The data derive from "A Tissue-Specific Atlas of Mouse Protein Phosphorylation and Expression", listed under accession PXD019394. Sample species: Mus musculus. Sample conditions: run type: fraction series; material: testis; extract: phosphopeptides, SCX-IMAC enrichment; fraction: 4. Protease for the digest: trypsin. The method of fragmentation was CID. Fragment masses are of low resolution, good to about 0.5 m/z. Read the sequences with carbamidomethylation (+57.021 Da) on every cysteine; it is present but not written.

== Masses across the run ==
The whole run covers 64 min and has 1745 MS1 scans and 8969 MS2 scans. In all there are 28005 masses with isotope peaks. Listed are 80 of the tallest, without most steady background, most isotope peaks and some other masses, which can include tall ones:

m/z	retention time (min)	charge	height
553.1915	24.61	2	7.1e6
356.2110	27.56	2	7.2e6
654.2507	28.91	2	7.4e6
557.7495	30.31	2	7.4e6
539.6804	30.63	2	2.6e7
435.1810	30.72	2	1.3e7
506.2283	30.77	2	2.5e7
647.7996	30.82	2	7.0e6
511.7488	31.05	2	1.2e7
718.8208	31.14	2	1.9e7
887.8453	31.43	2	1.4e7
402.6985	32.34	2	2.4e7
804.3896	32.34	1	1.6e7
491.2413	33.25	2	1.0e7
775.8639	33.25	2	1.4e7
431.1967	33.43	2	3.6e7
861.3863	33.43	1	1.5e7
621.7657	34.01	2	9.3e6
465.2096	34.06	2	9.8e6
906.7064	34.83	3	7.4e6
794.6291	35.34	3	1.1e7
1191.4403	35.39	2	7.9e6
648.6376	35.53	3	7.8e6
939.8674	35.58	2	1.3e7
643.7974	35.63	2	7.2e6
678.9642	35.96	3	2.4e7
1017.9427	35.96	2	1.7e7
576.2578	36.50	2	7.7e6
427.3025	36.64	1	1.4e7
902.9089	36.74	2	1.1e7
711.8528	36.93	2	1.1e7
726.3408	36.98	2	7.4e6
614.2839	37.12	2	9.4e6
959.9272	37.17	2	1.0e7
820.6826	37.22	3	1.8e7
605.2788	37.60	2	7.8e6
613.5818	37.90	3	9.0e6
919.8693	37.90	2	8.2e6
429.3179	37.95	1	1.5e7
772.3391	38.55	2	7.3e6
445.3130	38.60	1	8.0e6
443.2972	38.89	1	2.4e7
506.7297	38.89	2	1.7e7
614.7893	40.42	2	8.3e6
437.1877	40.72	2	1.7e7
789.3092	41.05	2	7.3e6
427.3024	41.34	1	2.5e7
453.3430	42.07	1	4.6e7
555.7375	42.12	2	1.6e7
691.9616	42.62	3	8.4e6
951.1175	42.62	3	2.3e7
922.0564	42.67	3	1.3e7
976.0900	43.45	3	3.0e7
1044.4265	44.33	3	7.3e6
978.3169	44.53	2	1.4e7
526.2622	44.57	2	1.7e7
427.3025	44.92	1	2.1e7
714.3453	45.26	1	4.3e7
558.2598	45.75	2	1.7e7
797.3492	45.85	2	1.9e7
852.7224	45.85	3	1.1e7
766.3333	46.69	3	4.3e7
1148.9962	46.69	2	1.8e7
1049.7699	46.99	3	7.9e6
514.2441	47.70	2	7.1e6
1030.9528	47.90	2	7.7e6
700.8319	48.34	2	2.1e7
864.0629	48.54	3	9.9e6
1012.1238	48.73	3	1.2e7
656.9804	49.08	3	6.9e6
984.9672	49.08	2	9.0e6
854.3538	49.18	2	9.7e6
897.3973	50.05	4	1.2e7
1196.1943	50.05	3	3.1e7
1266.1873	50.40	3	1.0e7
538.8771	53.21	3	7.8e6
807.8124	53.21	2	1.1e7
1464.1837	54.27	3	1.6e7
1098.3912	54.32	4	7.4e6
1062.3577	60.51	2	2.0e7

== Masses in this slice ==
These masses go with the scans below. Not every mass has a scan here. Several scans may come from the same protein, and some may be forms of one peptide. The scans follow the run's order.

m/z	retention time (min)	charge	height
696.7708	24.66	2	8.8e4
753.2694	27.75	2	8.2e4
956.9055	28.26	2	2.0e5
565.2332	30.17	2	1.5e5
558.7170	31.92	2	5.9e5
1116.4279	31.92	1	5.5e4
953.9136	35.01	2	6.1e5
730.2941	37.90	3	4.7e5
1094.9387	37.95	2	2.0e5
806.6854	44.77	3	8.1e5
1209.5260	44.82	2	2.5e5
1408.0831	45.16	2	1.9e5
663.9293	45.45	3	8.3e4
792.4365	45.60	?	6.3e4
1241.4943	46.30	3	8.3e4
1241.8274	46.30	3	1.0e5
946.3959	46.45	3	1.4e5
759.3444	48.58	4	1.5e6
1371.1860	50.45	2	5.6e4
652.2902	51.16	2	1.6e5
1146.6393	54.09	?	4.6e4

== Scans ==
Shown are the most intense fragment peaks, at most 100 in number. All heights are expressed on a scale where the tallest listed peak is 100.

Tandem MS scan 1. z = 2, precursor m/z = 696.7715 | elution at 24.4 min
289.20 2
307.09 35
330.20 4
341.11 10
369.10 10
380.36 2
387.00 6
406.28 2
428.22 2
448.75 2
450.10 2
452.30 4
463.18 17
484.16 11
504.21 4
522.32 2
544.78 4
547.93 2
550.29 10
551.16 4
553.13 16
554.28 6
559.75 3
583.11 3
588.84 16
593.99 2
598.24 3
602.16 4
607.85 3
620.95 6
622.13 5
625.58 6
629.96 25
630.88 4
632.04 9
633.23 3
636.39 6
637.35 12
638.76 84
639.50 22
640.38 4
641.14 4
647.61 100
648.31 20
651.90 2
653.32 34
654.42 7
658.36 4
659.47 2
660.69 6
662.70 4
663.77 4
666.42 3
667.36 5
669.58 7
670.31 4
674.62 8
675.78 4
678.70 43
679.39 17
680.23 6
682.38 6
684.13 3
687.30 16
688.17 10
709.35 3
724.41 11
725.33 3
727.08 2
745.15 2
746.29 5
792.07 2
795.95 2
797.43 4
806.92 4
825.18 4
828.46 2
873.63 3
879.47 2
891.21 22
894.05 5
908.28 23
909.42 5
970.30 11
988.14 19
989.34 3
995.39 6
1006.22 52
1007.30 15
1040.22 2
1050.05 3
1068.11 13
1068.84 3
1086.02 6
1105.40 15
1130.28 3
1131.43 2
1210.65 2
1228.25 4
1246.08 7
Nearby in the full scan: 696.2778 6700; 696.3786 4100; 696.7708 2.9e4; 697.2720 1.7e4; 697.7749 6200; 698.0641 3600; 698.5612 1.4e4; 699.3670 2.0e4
Suggested sequence: ESAVDS[+79.9663]SSSGVCK
Match probability: 0.98
From: La-related protein 7 (Larp7, Q05CL8)
Peak identities: 307.09 y2, 406.28 y3, 463.18 y4, 550.29 y5, 637.35 y6, 724.41 y7, 891.21 y8, 1006.22 y9, 1105.40 y10, 553.13 y10²⁺, 588.84 y11²⁺, 387.00 b4, 908.28 y9-H3PO4, 369.10 b4-H2O, 484.16 b5-H2O, 658.36 b7-H3PO4, 745.15 b8-H3PO4, 825.18 b8-H2O, 647.61 prec-H3PO4²⁺, 551.16 y5 iso1, 659.47 b7-H3PO4 iso1, 725.33 y7 iso1, 909.42 y9-H3PO4 iso1

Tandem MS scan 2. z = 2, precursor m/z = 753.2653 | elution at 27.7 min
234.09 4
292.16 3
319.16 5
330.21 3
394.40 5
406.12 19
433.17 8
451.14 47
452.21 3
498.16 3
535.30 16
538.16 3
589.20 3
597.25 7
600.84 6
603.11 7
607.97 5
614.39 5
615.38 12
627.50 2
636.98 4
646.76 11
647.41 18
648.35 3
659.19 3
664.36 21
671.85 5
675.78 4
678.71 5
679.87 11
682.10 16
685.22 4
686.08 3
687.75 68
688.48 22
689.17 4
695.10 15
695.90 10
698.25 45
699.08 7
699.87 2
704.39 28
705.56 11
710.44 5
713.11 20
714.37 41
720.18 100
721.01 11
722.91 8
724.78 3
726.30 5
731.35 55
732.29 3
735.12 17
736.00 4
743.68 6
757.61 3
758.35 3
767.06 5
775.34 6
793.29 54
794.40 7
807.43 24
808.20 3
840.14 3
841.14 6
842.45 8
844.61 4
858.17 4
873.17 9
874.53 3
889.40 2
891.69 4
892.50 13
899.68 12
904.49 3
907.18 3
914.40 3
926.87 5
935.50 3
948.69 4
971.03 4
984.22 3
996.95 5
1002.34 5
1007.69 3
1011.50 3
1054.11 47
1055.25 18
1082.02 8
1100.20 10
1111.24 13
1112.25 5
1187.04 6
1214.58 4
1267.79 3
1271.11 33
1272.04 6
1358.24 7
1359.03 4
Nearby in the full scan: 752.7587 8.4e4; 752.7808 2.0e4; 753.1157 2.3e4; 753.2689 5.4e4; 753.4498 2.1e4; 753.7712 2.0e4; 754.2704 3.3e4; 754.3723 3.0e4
Suggested sequence: DSDT[+79.9663]DVEEESSGR
Match probability: 0.65
Other contenders: DS[+79.9663]DTDVEEESSGR (0.35)
From: Mediator of DNA damage checkpoint protein 1 (Mdc1, Q5PSV9)
Peak identities under the best match: 319.16 y3, 406.12 y4, 535.30 y5, 664.36 y6, 793.29 y7, 892.50 y8, 713.11 b6, 842.45 b7, 1100.20 b9, 775.34 y7-H2O, 646.76 y12-H3PO4²⁺, 615.38 b6-H3PO4, 695.10 b6-H2O, 873.17 b8-H3PO4, 1002.34 b9-H3PO4, 704.39 prec-H3PO4²⁺, 794.40 y7 iso1

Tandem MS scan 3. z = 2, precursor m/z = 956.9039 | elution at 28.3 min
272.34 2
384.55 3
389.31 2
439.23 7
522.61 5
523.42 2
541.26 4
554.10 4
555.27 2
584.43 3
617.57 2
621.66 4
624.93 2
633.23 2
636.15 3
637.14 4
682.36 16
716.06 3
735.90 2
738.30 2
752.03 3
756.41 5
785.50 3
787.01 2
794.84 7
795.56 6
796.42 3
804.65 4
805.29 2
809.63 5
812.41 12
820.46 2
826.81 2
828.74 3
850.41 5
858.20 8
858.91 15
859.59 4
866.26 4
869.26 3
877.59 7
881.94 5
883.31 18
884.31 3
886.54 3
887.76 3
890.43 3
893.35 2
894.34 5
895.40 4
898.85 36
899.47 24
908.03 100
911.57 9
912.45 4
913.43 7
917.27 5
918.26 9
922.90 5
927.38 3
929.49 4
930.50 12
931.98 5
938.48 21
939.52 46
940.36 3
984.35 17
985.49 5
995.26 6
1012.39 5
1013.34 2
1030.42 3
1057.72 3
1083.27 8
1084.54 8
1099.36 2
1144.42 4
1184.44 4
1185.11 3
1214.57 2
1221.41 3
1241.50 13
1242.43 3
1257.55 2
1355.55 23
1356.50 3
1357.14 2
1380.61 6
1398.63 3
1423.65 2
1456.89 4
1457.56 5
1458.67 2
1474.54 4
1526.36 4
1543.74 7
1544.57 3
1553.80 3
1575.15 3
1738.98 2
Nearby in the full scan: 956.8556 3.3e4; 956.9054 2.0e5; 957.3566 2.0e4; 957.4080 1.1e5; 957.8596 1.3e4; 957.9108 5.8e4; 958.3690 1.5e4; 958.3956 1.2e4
Suggested sequence: GTENGVNGTVTSNGADS[+79.9663]PR
Match probability: 0.99
From: Translocating chain-associated membrane protein 1 (Tram1, Q91V04)
Peak identities: 439.23 y3, 554.10 y4, 682.36 y6, 883.31 y8, 984.35 y9, 1184.44 y11, 1241.50 y12, 1355.55 y13, 929.49 b10, 1030.42 b11, 1474.54 b16, 866.26 y8-NH3, 1257.55 y13-H3PO4, 541.26 b6-NH3, 812.41 b9-H2O, 1012.39 b11-H2O, 1214.57 b13-NH3, 1457.56 b16-NH3, 1543.74 b17-H3PO4, 908.03 prec-H3PO4²⁺, 884.31 y8 iso1, 1013.34 b11-H2O iso1, 1242.43 y12 iso1, 1458.67 b16-NH3 iso1, 1544.57 b17-H3PO4 iso1

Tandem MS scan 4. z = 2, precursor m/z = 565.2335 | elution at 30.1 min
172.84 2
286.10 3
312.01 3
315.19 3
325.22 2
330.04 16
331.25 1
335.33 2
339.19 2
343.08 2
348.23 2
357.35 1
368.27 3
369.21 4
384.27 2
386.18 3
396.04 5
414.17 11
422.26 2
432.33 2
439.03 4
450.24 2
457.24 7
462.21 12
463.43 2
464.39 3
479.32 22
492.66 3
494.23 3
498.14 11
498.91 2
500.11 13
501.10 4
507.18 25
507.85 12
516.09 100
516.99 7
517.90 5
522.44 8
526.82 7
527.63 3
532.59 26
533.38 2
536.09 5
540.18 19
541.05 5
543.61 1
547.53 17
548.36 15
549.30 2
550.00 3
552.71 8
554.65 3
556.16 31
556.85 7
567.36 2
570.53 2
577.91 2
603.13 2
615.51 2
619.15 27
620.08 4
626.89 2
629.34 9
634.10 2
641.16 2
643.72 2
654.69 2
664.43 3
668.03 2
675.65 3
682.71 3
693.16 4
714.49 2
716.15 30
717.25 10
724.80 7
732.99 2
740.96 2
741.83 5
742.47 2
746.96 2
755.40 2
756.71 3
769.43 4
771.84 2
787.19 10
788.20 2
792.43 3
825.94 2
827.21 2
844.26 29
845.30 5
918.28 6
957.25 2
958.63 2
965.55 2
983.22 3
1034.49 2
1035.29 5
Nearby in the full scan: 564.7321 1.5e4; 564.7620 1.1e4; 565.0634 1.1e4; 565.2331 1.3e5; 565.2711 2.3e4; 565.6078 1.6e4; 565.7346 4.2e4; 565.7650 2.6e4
Suggested sequence: GDLGASS[+79.9663]PSMK
Match probability: 0.95
From: AHNAK nucleoprotein (Ahnak, E9Q616)
Peak identities: 462.21 y4, 629.34 y5, 716.15 y6, 787.19 y7, 844.26 y8, 479.32 y9²⁺, 286.10 b3, 343.08 b4, 414.17 b5, 983.22 b10, 827.21 y8-NH3, 386.18 a5, 516.09 prec-H3PO4²⁺, 556.16 prec-H2O²⁺, 717.25 y6 iso1, 788.20 y7 iso1, 845.30 y8 iso1

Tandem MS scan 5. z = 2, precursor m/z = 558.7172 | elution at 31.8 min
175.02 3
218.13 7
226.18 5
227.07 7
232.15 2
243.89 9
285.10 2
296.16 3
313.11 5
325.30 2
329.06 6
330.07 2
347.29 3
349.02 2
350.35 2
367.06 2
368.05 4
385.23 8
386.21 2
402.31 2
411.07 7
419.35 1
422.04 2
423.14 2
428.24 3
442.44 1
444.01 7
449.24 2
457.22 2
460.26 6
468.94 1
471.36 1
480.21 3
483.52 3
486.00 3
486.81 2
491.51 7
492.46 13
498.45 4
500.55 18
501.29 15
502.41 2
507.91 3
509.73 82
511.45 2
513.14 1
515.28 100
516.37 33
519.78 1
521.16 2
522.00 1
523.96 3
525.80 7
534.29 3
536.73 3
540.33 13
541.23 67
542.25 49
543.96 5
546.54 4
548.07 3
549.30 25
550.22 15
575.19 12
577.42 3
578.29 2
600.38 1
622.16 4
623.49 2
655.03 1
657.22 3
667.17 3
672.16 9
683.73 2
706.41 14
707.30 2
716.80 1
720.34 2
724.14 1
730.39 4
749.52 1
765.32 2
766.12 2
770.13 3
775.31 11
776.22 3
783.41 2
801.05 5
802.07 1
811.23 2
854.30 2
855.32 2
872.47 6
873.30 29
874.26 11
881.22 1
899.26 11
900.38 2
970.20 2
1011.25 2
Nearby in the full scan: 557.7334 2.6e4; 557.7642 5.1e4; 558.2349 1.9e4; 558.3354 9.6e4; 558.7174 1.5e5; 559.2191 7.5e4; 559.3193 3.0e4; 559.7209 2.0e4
Suggested sequence: DQS[+79.9663]MDLEAK
Match probability: 0.99
From: Espin (Espn, Q9ET47)
Peak identities: 218.13 y2, 347.29 y3, 460.26 y4, 575.19 y5, 706.41 y6, 873.30 y7, 501.29 y8²⁺, 243.89 b2, 411.07 b3, 657.22 b5, 770.13 b6, 899.26 b7, 775.31 y7-H3PO4, 855.32 y7-H2O, 492.46 y8-H2O²⁺, 226.18 b2-H2O, 227.07 b2-NH3, 313.11 b3-H3PO4, 444.01 b4-H3PO4, 672.16 b6-H3PO4, 872.47 b8-H3PO4, 509.73 prec-H3PO4²⁺, 707.30 y6 iso1, 776.22 y7-H3PO4 iso1, 874.26 y7 iso1, 900.38 b7 iso1

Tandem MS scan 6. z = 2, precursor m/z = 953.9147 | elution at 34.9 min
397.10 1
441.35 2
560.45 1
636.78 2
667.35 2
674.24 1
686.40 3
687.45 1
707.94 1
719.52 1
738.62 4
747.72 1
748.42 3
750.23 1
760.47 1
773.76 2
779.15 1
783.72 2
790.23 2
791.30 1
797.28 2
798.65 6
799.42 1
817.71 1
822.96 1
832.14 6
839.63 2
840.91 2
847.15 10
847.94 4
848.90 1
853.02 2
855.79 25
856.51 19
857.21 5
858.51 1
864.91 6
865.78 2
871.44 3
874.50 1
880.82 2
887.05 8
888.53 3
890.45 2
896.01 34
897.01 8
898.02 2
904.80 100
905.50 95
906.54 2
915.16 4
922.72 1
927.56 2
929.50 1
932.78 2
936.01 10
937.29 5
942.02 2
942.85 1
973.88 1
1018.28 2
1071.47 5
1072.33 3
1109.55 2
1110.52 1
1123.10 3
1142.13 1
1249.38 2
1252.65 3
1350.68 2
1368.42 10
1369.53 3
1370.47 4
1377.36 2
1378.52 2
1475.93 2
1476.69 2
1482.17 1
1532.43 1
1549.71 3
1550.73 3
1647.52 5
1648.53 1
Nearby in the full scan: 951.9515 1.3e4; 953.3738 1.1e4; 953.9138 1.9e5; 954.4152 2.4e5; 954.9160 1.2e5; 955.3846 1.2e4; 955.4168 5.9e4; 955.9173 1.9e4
Suggested sequence: GGVTGS[+79.9663]PEASISGS[+79.9663]KGDLK
Match probability: 0.55
Other contenders: GGVTGS[+79.9663]PEASIS[+79.9663]GSKGDLK (0.25); GGVTGS[+79.9663]PEAS[+79.9663]ISGSKGDLK (0.10)
From: AHNAK nucleoprotein (Ahnak, E9Q616)
Peak identities under the best match: 871.44 y8, 1071.47 y10, 1368.42 y13, 847.15 y16²⁺, 1647.52 b17, 686.40 y7-H3PO4, 1350.68 y13-H2O, 667.35 b8-H3PO4, 1249.38 b14-H3PO4, 1549.71 b17-H3PO4, 904.80 prec-H3PO4²⁺, 687.45 y7-H3PO4 iso1, 1072.33 y10 iso1, 1369.53 y13 iso1, 1550.73 b17-H3PO4 iso1, 1648.53 b17 iso1

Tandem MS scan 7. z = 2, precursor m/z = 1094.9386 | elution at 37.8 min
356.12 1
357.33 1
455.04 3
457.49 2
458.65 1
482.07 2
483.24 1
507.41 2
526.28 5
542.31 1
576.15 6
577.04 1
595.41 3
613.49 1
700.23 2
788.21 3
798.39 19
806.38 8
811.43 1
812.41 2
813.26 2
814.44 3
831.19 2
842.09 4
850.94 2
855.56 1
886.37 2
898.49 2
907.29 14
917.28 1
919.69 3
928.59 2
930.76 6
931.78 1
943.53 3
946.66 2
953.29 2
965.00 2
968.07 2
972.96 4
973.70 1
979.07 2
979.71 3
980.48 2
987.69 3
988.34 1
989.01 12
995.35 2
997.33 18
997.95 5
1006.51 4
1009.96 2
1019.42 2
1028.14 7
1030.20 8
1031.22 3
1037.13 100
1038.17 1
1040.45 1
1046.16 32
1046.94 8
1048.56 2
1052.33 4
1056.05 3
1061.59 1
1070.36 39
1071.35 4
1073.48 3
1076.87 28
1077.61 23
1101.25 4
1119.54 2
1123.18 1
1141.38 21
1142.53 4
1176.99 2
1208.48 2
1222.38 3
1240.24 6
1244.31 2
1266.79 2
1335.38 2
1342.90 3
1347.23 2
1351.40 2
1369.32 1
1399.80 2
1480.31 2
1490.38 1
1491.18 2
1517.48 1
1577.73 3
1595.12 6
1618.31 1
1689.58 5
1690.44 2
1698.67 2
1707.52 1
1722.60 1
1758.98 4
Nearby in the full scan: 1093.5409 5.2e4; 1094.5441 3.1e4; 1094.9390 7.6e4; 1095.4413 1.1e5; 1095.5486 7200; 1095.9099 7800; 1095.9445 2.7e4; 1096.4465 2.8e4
Suggested sequence: EMDMSPEEVAPS[+79.9663]PRAS[+79.9663]PAK
Match probability: 0.99
From: E3 ubiquitin-protein ligase TRIM32 (Trim32, Q8CH72)
Peak identities: 482.07 y4, 806.38 y7, 1070.36 y9, 1141.38 y10, 798.39 y14²⁺, 907.29 y16²⁺, 1119.54 b10, 1480.31 b13, 455.04 y5-H3PO4, 788.21 y7-H2O, 1052.33 y9-H2O, 1222.38 y11-H2O, 1577.73 y14-H2O, 576.15 b5-H2O, 1101.25 b10-H2O, 1689.58 b15-H2O, 972.96 b18-H3PO4²⁺, 1030.20 b9-H2O or y18²⁺, 1046.16 prec-H3PO4²⁺, 577.04 b5-H2O iso1, 1071.35 y9 iso1, 1690.44 b15-H2O iso1

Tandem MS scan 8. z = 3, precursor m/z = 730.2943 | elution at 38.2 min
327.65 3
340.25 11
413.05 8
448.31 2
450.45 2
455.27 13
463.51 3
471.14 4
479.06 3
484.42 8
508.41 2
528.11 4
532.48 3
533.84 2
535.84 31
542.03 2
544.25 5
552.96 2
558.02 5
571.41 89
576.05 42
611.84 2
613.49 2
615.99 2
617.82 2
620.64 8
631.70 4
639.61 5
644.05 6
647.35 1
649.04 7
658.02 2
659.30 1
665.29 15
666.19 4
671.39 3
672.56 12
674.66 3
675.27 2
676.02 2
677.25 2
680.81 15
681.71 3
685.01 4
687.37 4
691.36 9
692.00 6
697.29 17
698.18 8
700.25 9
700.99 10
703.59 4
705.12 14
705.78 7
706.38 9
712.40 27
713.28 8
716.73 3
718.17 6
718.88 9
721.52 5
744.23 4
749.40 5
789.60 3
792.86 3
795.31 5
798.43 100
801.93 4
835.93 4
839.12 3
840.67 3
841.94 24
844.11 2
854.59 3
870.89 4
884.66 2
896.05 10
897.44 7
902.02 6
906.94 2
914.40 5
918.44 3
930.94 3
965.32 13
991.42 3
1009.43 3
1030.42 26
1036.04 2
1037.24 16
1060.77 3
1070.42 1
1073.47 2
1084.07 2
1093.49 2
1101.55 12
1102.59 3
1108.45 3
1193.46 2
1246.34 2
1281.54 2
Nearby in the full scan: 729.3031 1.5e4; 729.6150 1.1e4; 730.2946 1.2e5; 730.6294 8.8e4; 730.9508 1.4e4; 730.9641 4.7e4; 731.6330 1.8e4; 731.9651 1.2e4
Suggested sequence: EMDMSPEEVAPS[+79.9663]PRAS[+79.9663]PAK
Match probability: 0.99
From: E3 ubiquitin-protein ligase TRIM32 (Trim32, Q8CH72)
Peak identities: 1070.42 y9, 535.84 y9²⁺, 571.41 y10²⁺, 798.43 y14²⁺, 841.94 y15²⁺, 965.32 y17²⁺, 455.27 y5-H3PO4, 700.99 y13-H3PO4²⁺, 576.05 b5-H2O, 691.36 b6 or y6-H2O, 1030.42 y18²⁺ or b9-H2O

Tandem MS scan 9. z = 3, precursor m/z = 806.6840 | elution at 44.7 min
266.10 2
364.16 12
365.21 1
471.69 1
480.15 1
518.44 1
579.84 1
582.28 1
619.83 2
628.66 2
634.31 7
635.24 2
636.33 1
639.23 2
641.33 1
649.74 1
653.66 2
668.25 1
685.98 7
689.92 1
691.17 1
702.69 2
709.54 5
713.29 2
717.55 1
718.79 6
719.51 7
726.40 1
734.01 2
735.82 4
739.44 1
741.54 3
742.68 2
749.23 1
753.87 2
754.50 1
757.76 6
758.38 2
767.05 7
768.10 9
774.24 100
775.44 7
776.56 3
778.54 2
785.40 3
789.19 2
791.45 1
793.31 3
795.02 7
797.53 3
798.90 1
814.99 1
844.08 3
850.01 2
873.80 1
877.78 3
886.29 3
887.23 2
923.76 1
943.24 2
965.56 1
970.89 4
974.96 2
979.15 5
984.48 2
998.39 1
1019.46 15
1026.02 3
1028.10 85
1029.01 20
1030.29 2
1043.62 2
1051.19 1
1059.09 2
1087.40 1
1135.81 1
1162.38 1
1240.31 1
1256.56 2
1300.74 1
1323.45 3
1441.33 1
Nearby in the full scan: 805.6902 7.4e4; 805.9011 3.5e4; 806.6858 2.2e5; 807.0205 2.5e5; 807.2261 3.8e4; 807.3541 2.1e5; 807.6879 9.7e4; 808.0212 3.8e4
Suggested sequence: S[+79.9663]PVPGQSGLHSEFEAT[+79.9663]PGYIGK
Match probability: 0.90
Other contenders: S[+79.9663]PVPGQSGLHS[+79.9663]EFEATPGYIGK (0.05)
From: Isoform 2 of Telomere repeats-binding bouquet formation protein 1 (Terb1, Q8C0V1-2)
Peak identities under the best match: 634.31 y6, 1028.10 y19²⁺, 364.16 b3, 767.05 b14²⁺, 709.54 y13-H3PO4²⁺, 979.15 y19-H3PO4²⁺, 757.76 b14-H2O²⁺, 793.31 b15-H2O²⁺, 844.08 b16-H3PO4²⁺, 774.24 prec-H3PO4³⁺, 365.21 b3 iso1

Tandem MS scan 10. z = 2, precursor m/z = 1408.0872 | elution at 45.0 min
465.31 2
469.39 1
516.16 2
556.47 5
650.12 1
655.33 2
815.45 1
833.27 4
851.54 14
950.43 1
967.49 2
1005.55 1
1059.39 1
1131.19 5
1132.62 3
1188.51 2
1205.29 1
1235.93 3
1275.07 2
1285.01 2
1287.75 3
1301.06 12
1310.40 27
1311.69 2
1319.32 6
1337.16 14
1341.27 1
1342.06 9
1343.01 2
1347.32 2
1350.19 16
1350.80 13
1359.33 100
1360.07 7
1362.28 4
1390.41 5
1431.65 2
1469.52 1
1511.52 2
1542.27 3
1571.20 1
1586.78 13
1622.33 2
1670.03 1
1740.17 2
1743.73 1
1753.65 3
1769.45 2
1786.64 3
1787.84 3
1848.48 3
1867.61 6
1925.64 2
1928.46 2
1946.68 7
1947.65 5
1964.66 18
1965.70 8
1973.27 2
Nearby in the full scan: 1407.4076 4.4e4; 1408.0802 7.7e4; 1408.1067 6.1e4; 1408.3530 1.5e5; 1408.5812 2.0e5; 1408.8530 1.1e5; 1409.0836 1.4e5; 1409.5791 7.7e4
Suggested sequence: VQEEEEEEEGS[+79.9663]NTS[+79.9663]KVPVVSEAHL
Match probability: 0.60
Other contenders: VQEEEEEEEGS[+79.9663]NT[+79.9663]SKVPVVSEAHL (0.20); VQEEEEEEEGSNT[+79.9663]S[+79.9663]KVPVVSEAHL (0.10)
From: Choline/ethanolamine transporter FLVCR2 (Flvcr2, Q91X85)
Peak identities under the best match: 556.47 y5, 655.33 y6, 851.54 y8, 1188.51 b10, 1469.52 b12, 1964.66 b16, 1586.78 y15-H3PO4, 1337.16 b11-H2O, 1848.48 b15-NH3, 1946.68 b16-H2O, 1359.33 prec-H3PO4²⁺, 1965.70 b16 iso1

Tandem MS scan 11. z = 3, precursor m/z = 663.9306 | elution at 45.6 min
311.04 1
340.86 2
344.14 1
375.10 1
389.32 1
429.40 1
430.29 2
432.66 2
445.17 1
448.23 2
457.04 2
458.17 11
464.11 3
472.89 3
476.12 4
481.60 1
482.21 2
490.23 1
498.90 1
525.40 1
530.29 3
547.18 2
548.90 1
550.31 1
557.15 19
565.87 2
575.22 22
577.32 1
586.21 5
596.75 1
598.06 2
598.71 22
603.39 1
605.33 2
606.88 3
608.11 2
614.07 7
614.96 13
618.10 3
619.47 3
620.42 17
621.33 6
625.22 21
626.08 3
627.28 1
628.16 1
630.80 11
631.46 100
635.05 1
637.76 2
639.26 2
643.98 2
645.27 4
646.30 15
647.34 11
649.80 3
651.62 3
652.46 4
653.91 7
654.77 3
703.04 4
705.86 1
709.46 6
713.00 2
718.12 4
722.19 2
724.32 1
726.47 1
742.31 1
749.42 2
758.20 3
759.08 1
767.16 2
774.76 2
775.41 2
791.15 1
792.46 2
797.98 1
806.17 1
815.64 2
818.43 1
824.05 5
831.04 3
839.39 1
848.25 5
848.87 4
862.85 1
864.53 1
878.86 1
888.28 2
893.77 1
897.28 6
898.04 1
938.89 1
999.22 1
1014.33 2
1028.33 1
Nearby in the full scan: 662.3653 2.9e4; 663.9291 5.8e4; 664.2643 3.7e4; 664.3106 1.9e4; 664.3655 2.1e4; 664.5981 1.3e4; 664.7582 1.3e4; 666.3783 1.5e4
Suggested sequence: VPFLEGVNGDS[+79.9663]DHSGS[+79.9663]GR
Match probability: 0.45
Other contenders: VPFLEGVNGDS[+79.9663]DHS[+79.9663]GSGR (0.45); VPFLEGVNGDSDHS[+79.9663]GS[+79.9663]GR (0.10)
From: Bromodomain and PHD finger-containing protein 3 (Brpf3, B2KF05)
Peak identities under the best match: 824.05 y15²⁺, 586.21 b5, 653.91 y13-H3PO4²⁺, 774.76 y15-H3PO4²⁺, 606.88 b12-H3PO4²⁺, 831.04 b16-H3PO4²⁺, 598.71 y16³⁺ or b11²⁺, 631.46 prec-H3PO4³⁺

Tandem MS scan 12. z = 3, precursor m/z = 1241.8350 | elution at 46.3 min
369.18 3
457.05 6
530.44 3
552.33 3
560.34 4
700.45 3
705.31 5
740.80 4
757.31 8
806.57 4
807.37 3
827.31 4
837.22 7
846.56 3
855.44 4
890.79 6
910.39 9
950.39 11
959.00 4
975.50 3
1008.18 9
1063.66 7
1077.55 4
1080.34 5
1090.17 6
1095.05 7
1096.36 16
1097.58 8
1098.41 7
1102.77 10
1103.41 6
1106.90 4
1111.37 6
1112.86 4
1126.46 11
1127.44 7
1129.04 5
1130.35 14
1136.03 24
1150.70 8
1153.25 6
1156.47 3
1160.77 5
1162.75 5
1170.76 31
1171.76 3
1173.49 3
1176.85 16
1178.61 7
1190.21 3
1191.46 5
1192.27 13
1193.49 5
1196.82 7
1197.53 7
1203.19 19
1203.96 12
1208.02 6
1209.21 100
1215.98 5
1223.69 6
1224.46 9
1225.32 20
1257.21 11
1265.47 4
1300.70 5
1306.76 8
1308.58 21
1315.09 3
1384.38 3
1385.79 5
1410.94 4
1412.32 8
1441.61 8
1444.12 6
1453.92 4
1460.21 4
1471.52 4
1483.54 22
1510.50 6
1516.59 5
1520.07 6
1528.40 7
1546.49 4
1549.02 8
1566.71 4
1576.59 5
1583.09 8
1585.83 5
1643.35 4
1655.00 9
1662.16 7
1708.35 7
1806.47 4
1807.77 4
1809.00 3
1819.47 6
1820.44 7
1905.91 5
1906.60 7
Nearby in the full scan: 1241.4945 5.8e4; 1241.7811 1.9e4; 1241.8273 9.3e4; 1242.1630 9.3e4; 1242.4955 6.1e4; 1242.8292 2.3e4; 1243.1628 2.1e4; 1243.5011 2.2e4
Suggested sequence: TTDPDRAPS[+79.9663]SS[+79.9663]PGVDYVSSGDSTGMSSDWYGPQR isolated at M+1
Match probability: 0.15
Other contenders: TTDPDRAPSS[+79.9663]S[+79.9663]PGVDYVSSGDSTGMSSDWYGPQR isolated at M+1 (0.15); TTDPDRAPSSS[+79.9663]PGVDYVS[+79.9663]SGDSTGMSSDWYGPQR isolated at M+1 (0.10); TTDPDRAPSSS[+79.9663]PGVDYVSS[+79.9663]GDSTGMSSDWYGPQR isolated at M+1 (0.10)
From: Sperm microtubule inner protein 2 (Spmip2, A0A0G2JEB7), if the peptide is right
Peak identities under the best match: 806.57 y6, 1008.18 y8, 1471.52 y13, 959.00 y18²⁺, 1224.46 y23²⁺, 1483.54 y27²⁺, 1655.00 y30²⁺, 1136.03 y31³⁺, 757.31 b7, 1905.91 b17, 1126.46 b21²⁺, 1807.77 b17-H3PO4, 950.39 y18-NH3²⁺ or y18-H2O²⁺, 1209.21 prec-H3PO4³⁺

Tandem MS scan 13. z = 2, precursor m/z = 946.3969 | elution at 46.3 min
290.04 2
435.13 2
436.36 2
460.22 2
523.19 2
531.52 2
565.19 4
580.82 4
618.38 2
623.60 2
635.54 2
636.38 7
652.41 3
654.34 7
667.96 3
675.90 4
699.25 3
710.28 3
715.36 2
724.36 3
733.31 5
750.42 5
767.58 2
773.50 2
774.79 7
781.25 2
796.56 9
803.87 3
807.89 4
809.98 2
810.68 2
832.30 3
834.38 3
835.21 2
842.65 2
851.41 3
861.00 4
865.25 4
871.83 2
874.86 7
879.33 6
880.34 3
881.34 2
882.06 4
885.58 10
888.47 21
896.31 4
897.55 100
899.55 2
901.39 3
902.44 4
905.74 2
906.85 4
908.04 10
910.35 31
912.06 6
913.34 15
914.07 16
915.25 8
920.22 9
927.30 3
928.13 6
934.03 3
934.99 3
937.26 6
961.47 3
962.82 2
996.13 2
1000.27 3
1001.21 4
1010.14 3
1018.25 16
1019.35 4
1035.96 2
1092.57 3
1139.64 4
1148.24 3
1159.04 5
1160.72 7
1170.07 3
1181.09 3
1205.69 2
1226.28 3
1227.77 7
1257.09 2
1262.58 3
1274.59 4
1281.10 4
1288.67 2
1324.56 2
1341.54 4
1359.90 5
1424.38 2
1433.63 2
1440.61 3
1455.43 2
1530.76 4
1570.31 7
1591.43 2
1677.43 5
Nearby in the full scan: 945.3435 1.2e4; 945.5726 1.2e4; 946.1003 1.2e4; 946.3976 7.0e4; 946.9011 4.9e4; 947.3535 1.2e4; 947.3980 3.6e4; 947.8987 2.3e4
Suggested sequence: AMGSGGAGS[+79.9663]EQEDTVLFR
Match probability: 0.90
Other contenders: AMGS[+79.9663]GGAGSEQEDTVLFR (0.10)
From: Survival motor neuron protein (Smn1, P97801)
Peak identities under the best match: 750.42 y6, 879.33 y7, 652.41 y10²⁺, 733.31 y6-NH3, 1262.58 y11-H3PO4, 796.56 y16-H3PO4²⁺, 897.55 prec-H3PO4²⁺, 880.34 y7 iso1

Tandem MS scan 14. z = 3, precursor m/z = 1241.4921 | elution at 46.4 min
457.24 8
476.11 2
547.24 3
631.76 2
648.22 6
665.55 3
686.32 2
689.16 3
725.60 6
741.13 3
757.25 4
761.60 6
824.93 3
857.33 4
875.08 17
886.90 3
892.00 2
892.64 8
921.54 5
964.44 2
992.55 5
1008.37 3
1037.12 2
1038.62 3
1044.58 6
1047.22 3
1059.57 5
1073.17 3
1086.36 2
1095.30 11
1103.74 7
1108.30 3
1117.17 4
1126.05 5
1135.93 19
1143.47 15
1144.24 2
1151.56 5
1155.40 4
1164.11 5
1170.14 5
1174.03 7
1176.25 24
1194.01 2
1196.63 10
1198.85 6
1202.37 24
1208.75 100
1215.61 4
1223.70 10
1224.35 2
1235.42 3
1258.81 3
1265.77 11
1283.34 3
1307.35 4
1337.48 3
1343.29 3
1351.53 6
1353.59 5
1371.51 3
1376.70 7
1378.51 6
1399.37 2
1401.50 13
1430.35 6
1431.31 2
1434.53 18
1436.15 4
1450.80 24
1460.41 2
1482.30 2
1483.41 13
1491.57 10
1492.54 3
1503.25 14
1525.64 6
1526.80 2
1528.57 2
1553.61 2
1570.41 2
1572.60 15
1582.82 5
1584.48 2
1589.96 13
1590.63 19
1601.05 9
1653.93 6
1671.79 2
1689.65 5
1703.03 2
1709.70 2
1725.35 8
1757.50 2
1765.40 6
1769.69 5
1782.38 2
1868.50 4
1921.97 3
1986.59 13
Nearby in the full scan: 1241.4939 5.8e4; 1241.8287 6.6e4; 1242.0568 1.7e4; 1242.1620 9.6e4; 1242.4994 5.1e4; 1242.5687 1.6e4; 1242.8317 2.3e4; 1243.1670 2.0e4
Suggested sequence: TTDPDRAPS[+79.9663]SS[+79.9663]PGVDYVSSGDSTGMSSDWYGPQR
Match probability: 0.25
Other contenders: TTDPDRAPSS[+79.9663]S[+79.9663]PGVDYVSSGDSTGMSSDWYGPQR (0.15); TTDPDRAPSSS[+79.9663]PGVDYVSSGDS[+79.9663]TGMSSDWYGPQR (0.05)
From: Sperm microtubule inner protein 2 (Spmip2, A0A0G2JEB7), if the peptide is right
Peak identities under the best match: 457.24 y4, 921.54 y7, 1008.37 y8, 1095.30 y9, 1176.25 y22²⁺, 1351.53 y25²⁺, 1483.41 y27²⁺, 1135.93 y31³⁺, 686.32 b6, 757.25 b7, 1108.30 b10, 1528.57 b14, 1170.14 b22²⁺, 1434.53 y27-H3PO4²⁺, 1265.77 b25-H3PO4²⁺, 1503.25 b29-H3PO4²⁺, 1401.50 b27²⁺ or a13, 1208.75 prec-H3PO4³⁺

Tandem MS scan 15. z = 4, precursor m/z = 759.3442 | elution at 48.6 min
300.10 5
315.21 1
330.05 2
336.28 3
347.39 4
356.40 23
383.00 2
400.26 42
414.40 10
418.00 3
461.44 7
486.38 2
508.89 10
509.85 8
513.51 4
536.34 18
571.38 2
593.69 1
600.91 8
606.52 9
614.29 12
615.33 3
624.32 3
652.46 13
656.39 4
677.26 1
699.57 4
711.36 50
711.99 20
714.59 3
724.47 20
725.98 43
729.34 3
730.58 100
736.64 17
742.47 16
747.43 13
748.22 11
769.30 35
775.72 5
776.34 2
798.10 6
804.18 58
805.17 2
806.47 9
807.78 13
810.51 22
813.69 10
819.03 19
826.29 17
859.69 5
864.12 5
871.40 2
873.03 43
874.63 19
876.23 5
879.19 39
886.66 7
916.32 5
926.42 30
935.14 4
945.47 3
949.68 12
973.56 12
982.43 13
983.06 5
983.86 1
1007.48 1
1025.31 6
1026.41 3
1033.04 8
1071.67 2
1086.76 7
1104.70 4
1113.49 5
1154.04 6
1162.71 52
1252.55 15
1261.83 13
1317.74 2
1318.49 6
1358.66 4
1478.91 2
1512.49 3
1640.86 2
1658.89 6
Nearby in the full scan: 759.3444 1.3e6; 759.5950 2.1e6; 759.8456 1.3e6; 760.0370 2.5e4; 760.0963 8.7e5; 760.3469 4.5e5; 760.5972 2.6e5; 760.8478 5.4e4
Suggested sequence: S[+79.9663]QSGS[+79.9663]PAAPVEQVVIHTDTSGDPTLPQR
Match probability: 0.60
Other contenders: SQS[+79.9663]GS[+79.9663]PAAPVEQVVIHTDTSGDPTLPQR (0.30); S[+79.9663]QS[+79.9663]GSPAAPVEQVVIHTDTSGDPTLPQR (0.10)
From: Mediator of DNA damage checkpoint protein 1 (Mdc1, Q5PSV9)
Peak identities under the best match: 400.26 y3, 614.29 y5, 711.36 y6, 356.40 y6²⁺, 826.29 y7, 1071.67 y10, 536.34 y10²⁺, 769.30 y14²⁺, 819.03 y15²⁺, 730.58 y20³⁺, 383.00 b3, 874.63 b16²⁺, 982.43 b18²⁺, 1033.04 b19²⁺, 1162.71 b22²⁺, 1261.83 b24²⁺, 677.26 b7-H3PO4, 1025.31 b10-NH3, 876.23 b17-H3PO4²⁺, 973.56 b18-H2O²⁺, 1113.49 b22-H3PO4²⁺, 1252.55 b24-H2O²⁺, 615.33 y5 iso1, 1026.41 b10-NH3 iso1

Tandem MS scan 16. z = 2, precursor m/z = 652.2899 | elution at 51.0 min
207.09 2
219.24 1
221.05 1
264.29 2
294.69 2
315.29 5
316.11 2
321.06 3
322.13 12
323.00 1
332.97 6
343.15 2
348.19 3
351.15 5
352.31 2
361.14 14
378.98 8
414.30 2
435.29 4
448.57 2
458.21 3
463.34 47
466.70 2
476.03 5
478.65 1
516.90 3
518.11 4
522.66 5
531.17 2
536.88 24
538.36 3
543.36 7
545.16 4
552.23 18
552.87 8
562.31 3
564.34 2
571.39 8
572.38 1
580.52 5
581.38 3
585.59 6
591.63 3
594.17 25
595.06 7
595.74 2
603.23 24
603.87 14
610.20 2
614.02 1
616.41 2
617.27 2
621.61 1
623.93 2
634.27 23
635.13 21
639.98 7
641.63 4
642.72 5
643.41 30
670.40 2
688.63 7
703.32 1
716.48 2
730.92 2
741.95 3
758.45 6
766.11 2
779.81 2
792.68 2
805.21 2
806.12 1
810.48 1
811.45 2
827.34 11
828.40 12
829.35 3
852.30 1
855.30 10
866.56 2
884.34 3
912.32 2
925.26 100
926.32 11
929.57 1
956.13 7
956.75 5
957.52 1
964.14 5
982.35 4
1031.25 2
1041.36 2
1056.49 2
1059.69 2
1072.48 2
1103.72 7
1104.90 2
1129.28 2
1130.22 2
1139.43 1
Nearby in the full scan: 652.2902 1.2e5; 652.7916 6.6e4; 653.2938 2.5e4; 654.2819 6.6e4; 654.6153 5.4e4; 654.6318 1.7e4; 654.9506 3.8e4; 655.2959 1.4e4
Suggested sequence: GSSFPS[+79.9663]PELFR
Match probability: 0.99
From: Meiosis-specific kinetochore protein (Meikin, Q5F2C3)
Peak identities: 322.13 y2, 435.29 y3, 828.40 y6, 925.26 y7, 463.34 y7²⁺, 1072.48 y8, 536.88 y8²⁺, 378.98 b4, 476.03 b5, 982.35 b9, 1129.28 b10, 827.34 y7-H3PO4, 571.39 y9-H2O²⁺, 361.14 b4-H2O, 458.21 b5-H2O, 545.16 b6-H3PO4, 884.34 b9-H3PO4, 351.15 a4, 603.23 prec-H3PO4²⁺, 643.41 prec-H2O²⁺, 829.35 y6 iso1, 926.32 y7 iso1, 1130.22 b10 iso1

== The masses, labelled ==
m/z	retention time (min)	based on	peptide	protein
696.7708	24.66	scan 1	ESAVDS[+79.9663]SSSGVCK	Larp7
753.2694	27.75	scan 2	DSDT[+79.9663]DVEEESSGR (site uncertain)	Mdc1
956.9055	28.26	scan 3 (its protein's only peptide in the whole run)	GTENGVNGTVTSNGADS[+79.9663]PR	Tram1 (rests on one peptide)
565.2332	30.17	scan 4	GDLGASS[+79.9663]PSMK	Ahnak
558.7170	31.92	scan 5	DQS[+79.9663]MDLEAK	Espn
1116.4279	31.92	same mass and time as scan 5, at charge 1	DQS[+79.9663]MDLEAK	Espn
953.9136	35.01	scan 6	GGVTGS[+79.9663]PEASISGS[+79.9663]KGDLK (site uncertain)	Ahnak
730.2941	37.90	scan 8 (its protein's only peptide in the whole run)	EMDMSPEEVAPS[+79.9663]PRAS[+79.9663]PAK	Trim32 (rests on one peptide)
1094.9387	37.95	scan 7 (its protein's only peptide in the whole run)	EMDMSPEEVAPS[+79.9663]PRAS[+79.9663]PAK	Trim32 (rests on one peptide)
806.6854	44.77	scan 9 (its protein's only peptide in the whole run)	S[+79.9663]PVPGQSGLHSEFEAT[+79.9663]PGYIGK (site uncertain)	Terb1 (rests on one peptide)
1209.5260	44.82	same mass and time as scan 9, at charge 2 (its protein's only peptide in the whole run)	S[+79.9663]PVPGQSGLHSEFEAT[+79.9663]PGYIGK (site uncertain)	Terb1 (rests on one peptide)
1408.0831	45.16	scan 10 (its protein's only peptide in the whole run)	VQEEEEEEEGS[+79.9663]NTS[+79.9663]KVPVVSEAHL (site uncertain)	Flvcr2 (rests on one peptide)
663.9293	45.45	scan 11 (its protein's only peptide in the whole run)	VPFLEGVNGDS[+79.9663]DHSGS[+79.9663]GR (site uncertain)	Brpf3 (rests on one peptide)
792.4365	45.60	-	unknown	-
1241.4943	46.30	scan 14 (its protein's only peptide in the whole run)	TTDPDRAPS[+79.9663]SS[+79.9663]PGVDYVSSGDSTGMSSDWYGPQR (only a guess)	Spmip2, if the peptide is right (rests on one peptide)
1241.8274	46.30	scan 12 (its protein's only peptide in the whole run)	TTDPDRAPS[+79.9663]SS[+79.9663]PGVDYVSSGDSTGMSSDWYGPQR isolated at M+1 (only a guess)	Spmip2, if the peptide is right (rests on one peptide)
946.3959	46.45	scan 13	AMGSGGAGS[+79.9663]EQEDTVLFR (site uncertain)	Smn1
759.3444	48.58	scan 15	S[+79.9663]QSGS[+79.9663]PAAPVEQVVIHTDTSGDPTLPQR (site uncertain)	Mdc1
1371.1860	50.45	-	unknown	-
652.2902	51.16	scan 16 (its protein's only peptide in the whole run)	GSSFPS[+79.9663]PELFR	Meikin (rests on one peptide)
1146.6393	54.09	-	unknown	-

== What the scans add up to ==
- Scans 2 and 15: 2 peptides of Mediator of DNA damage checkpoint protein 1 (Mdc1, Q5PSV9). These scans cover residues 441-453 and 591-618 of its 1707 residues.
- Scans 4 and 6: 2 peptides of AHNAK nucleoprotein (Ahnak, E9Q616). These scans cover residues 5093-5103 and 5499-5517 of its 5656 residues.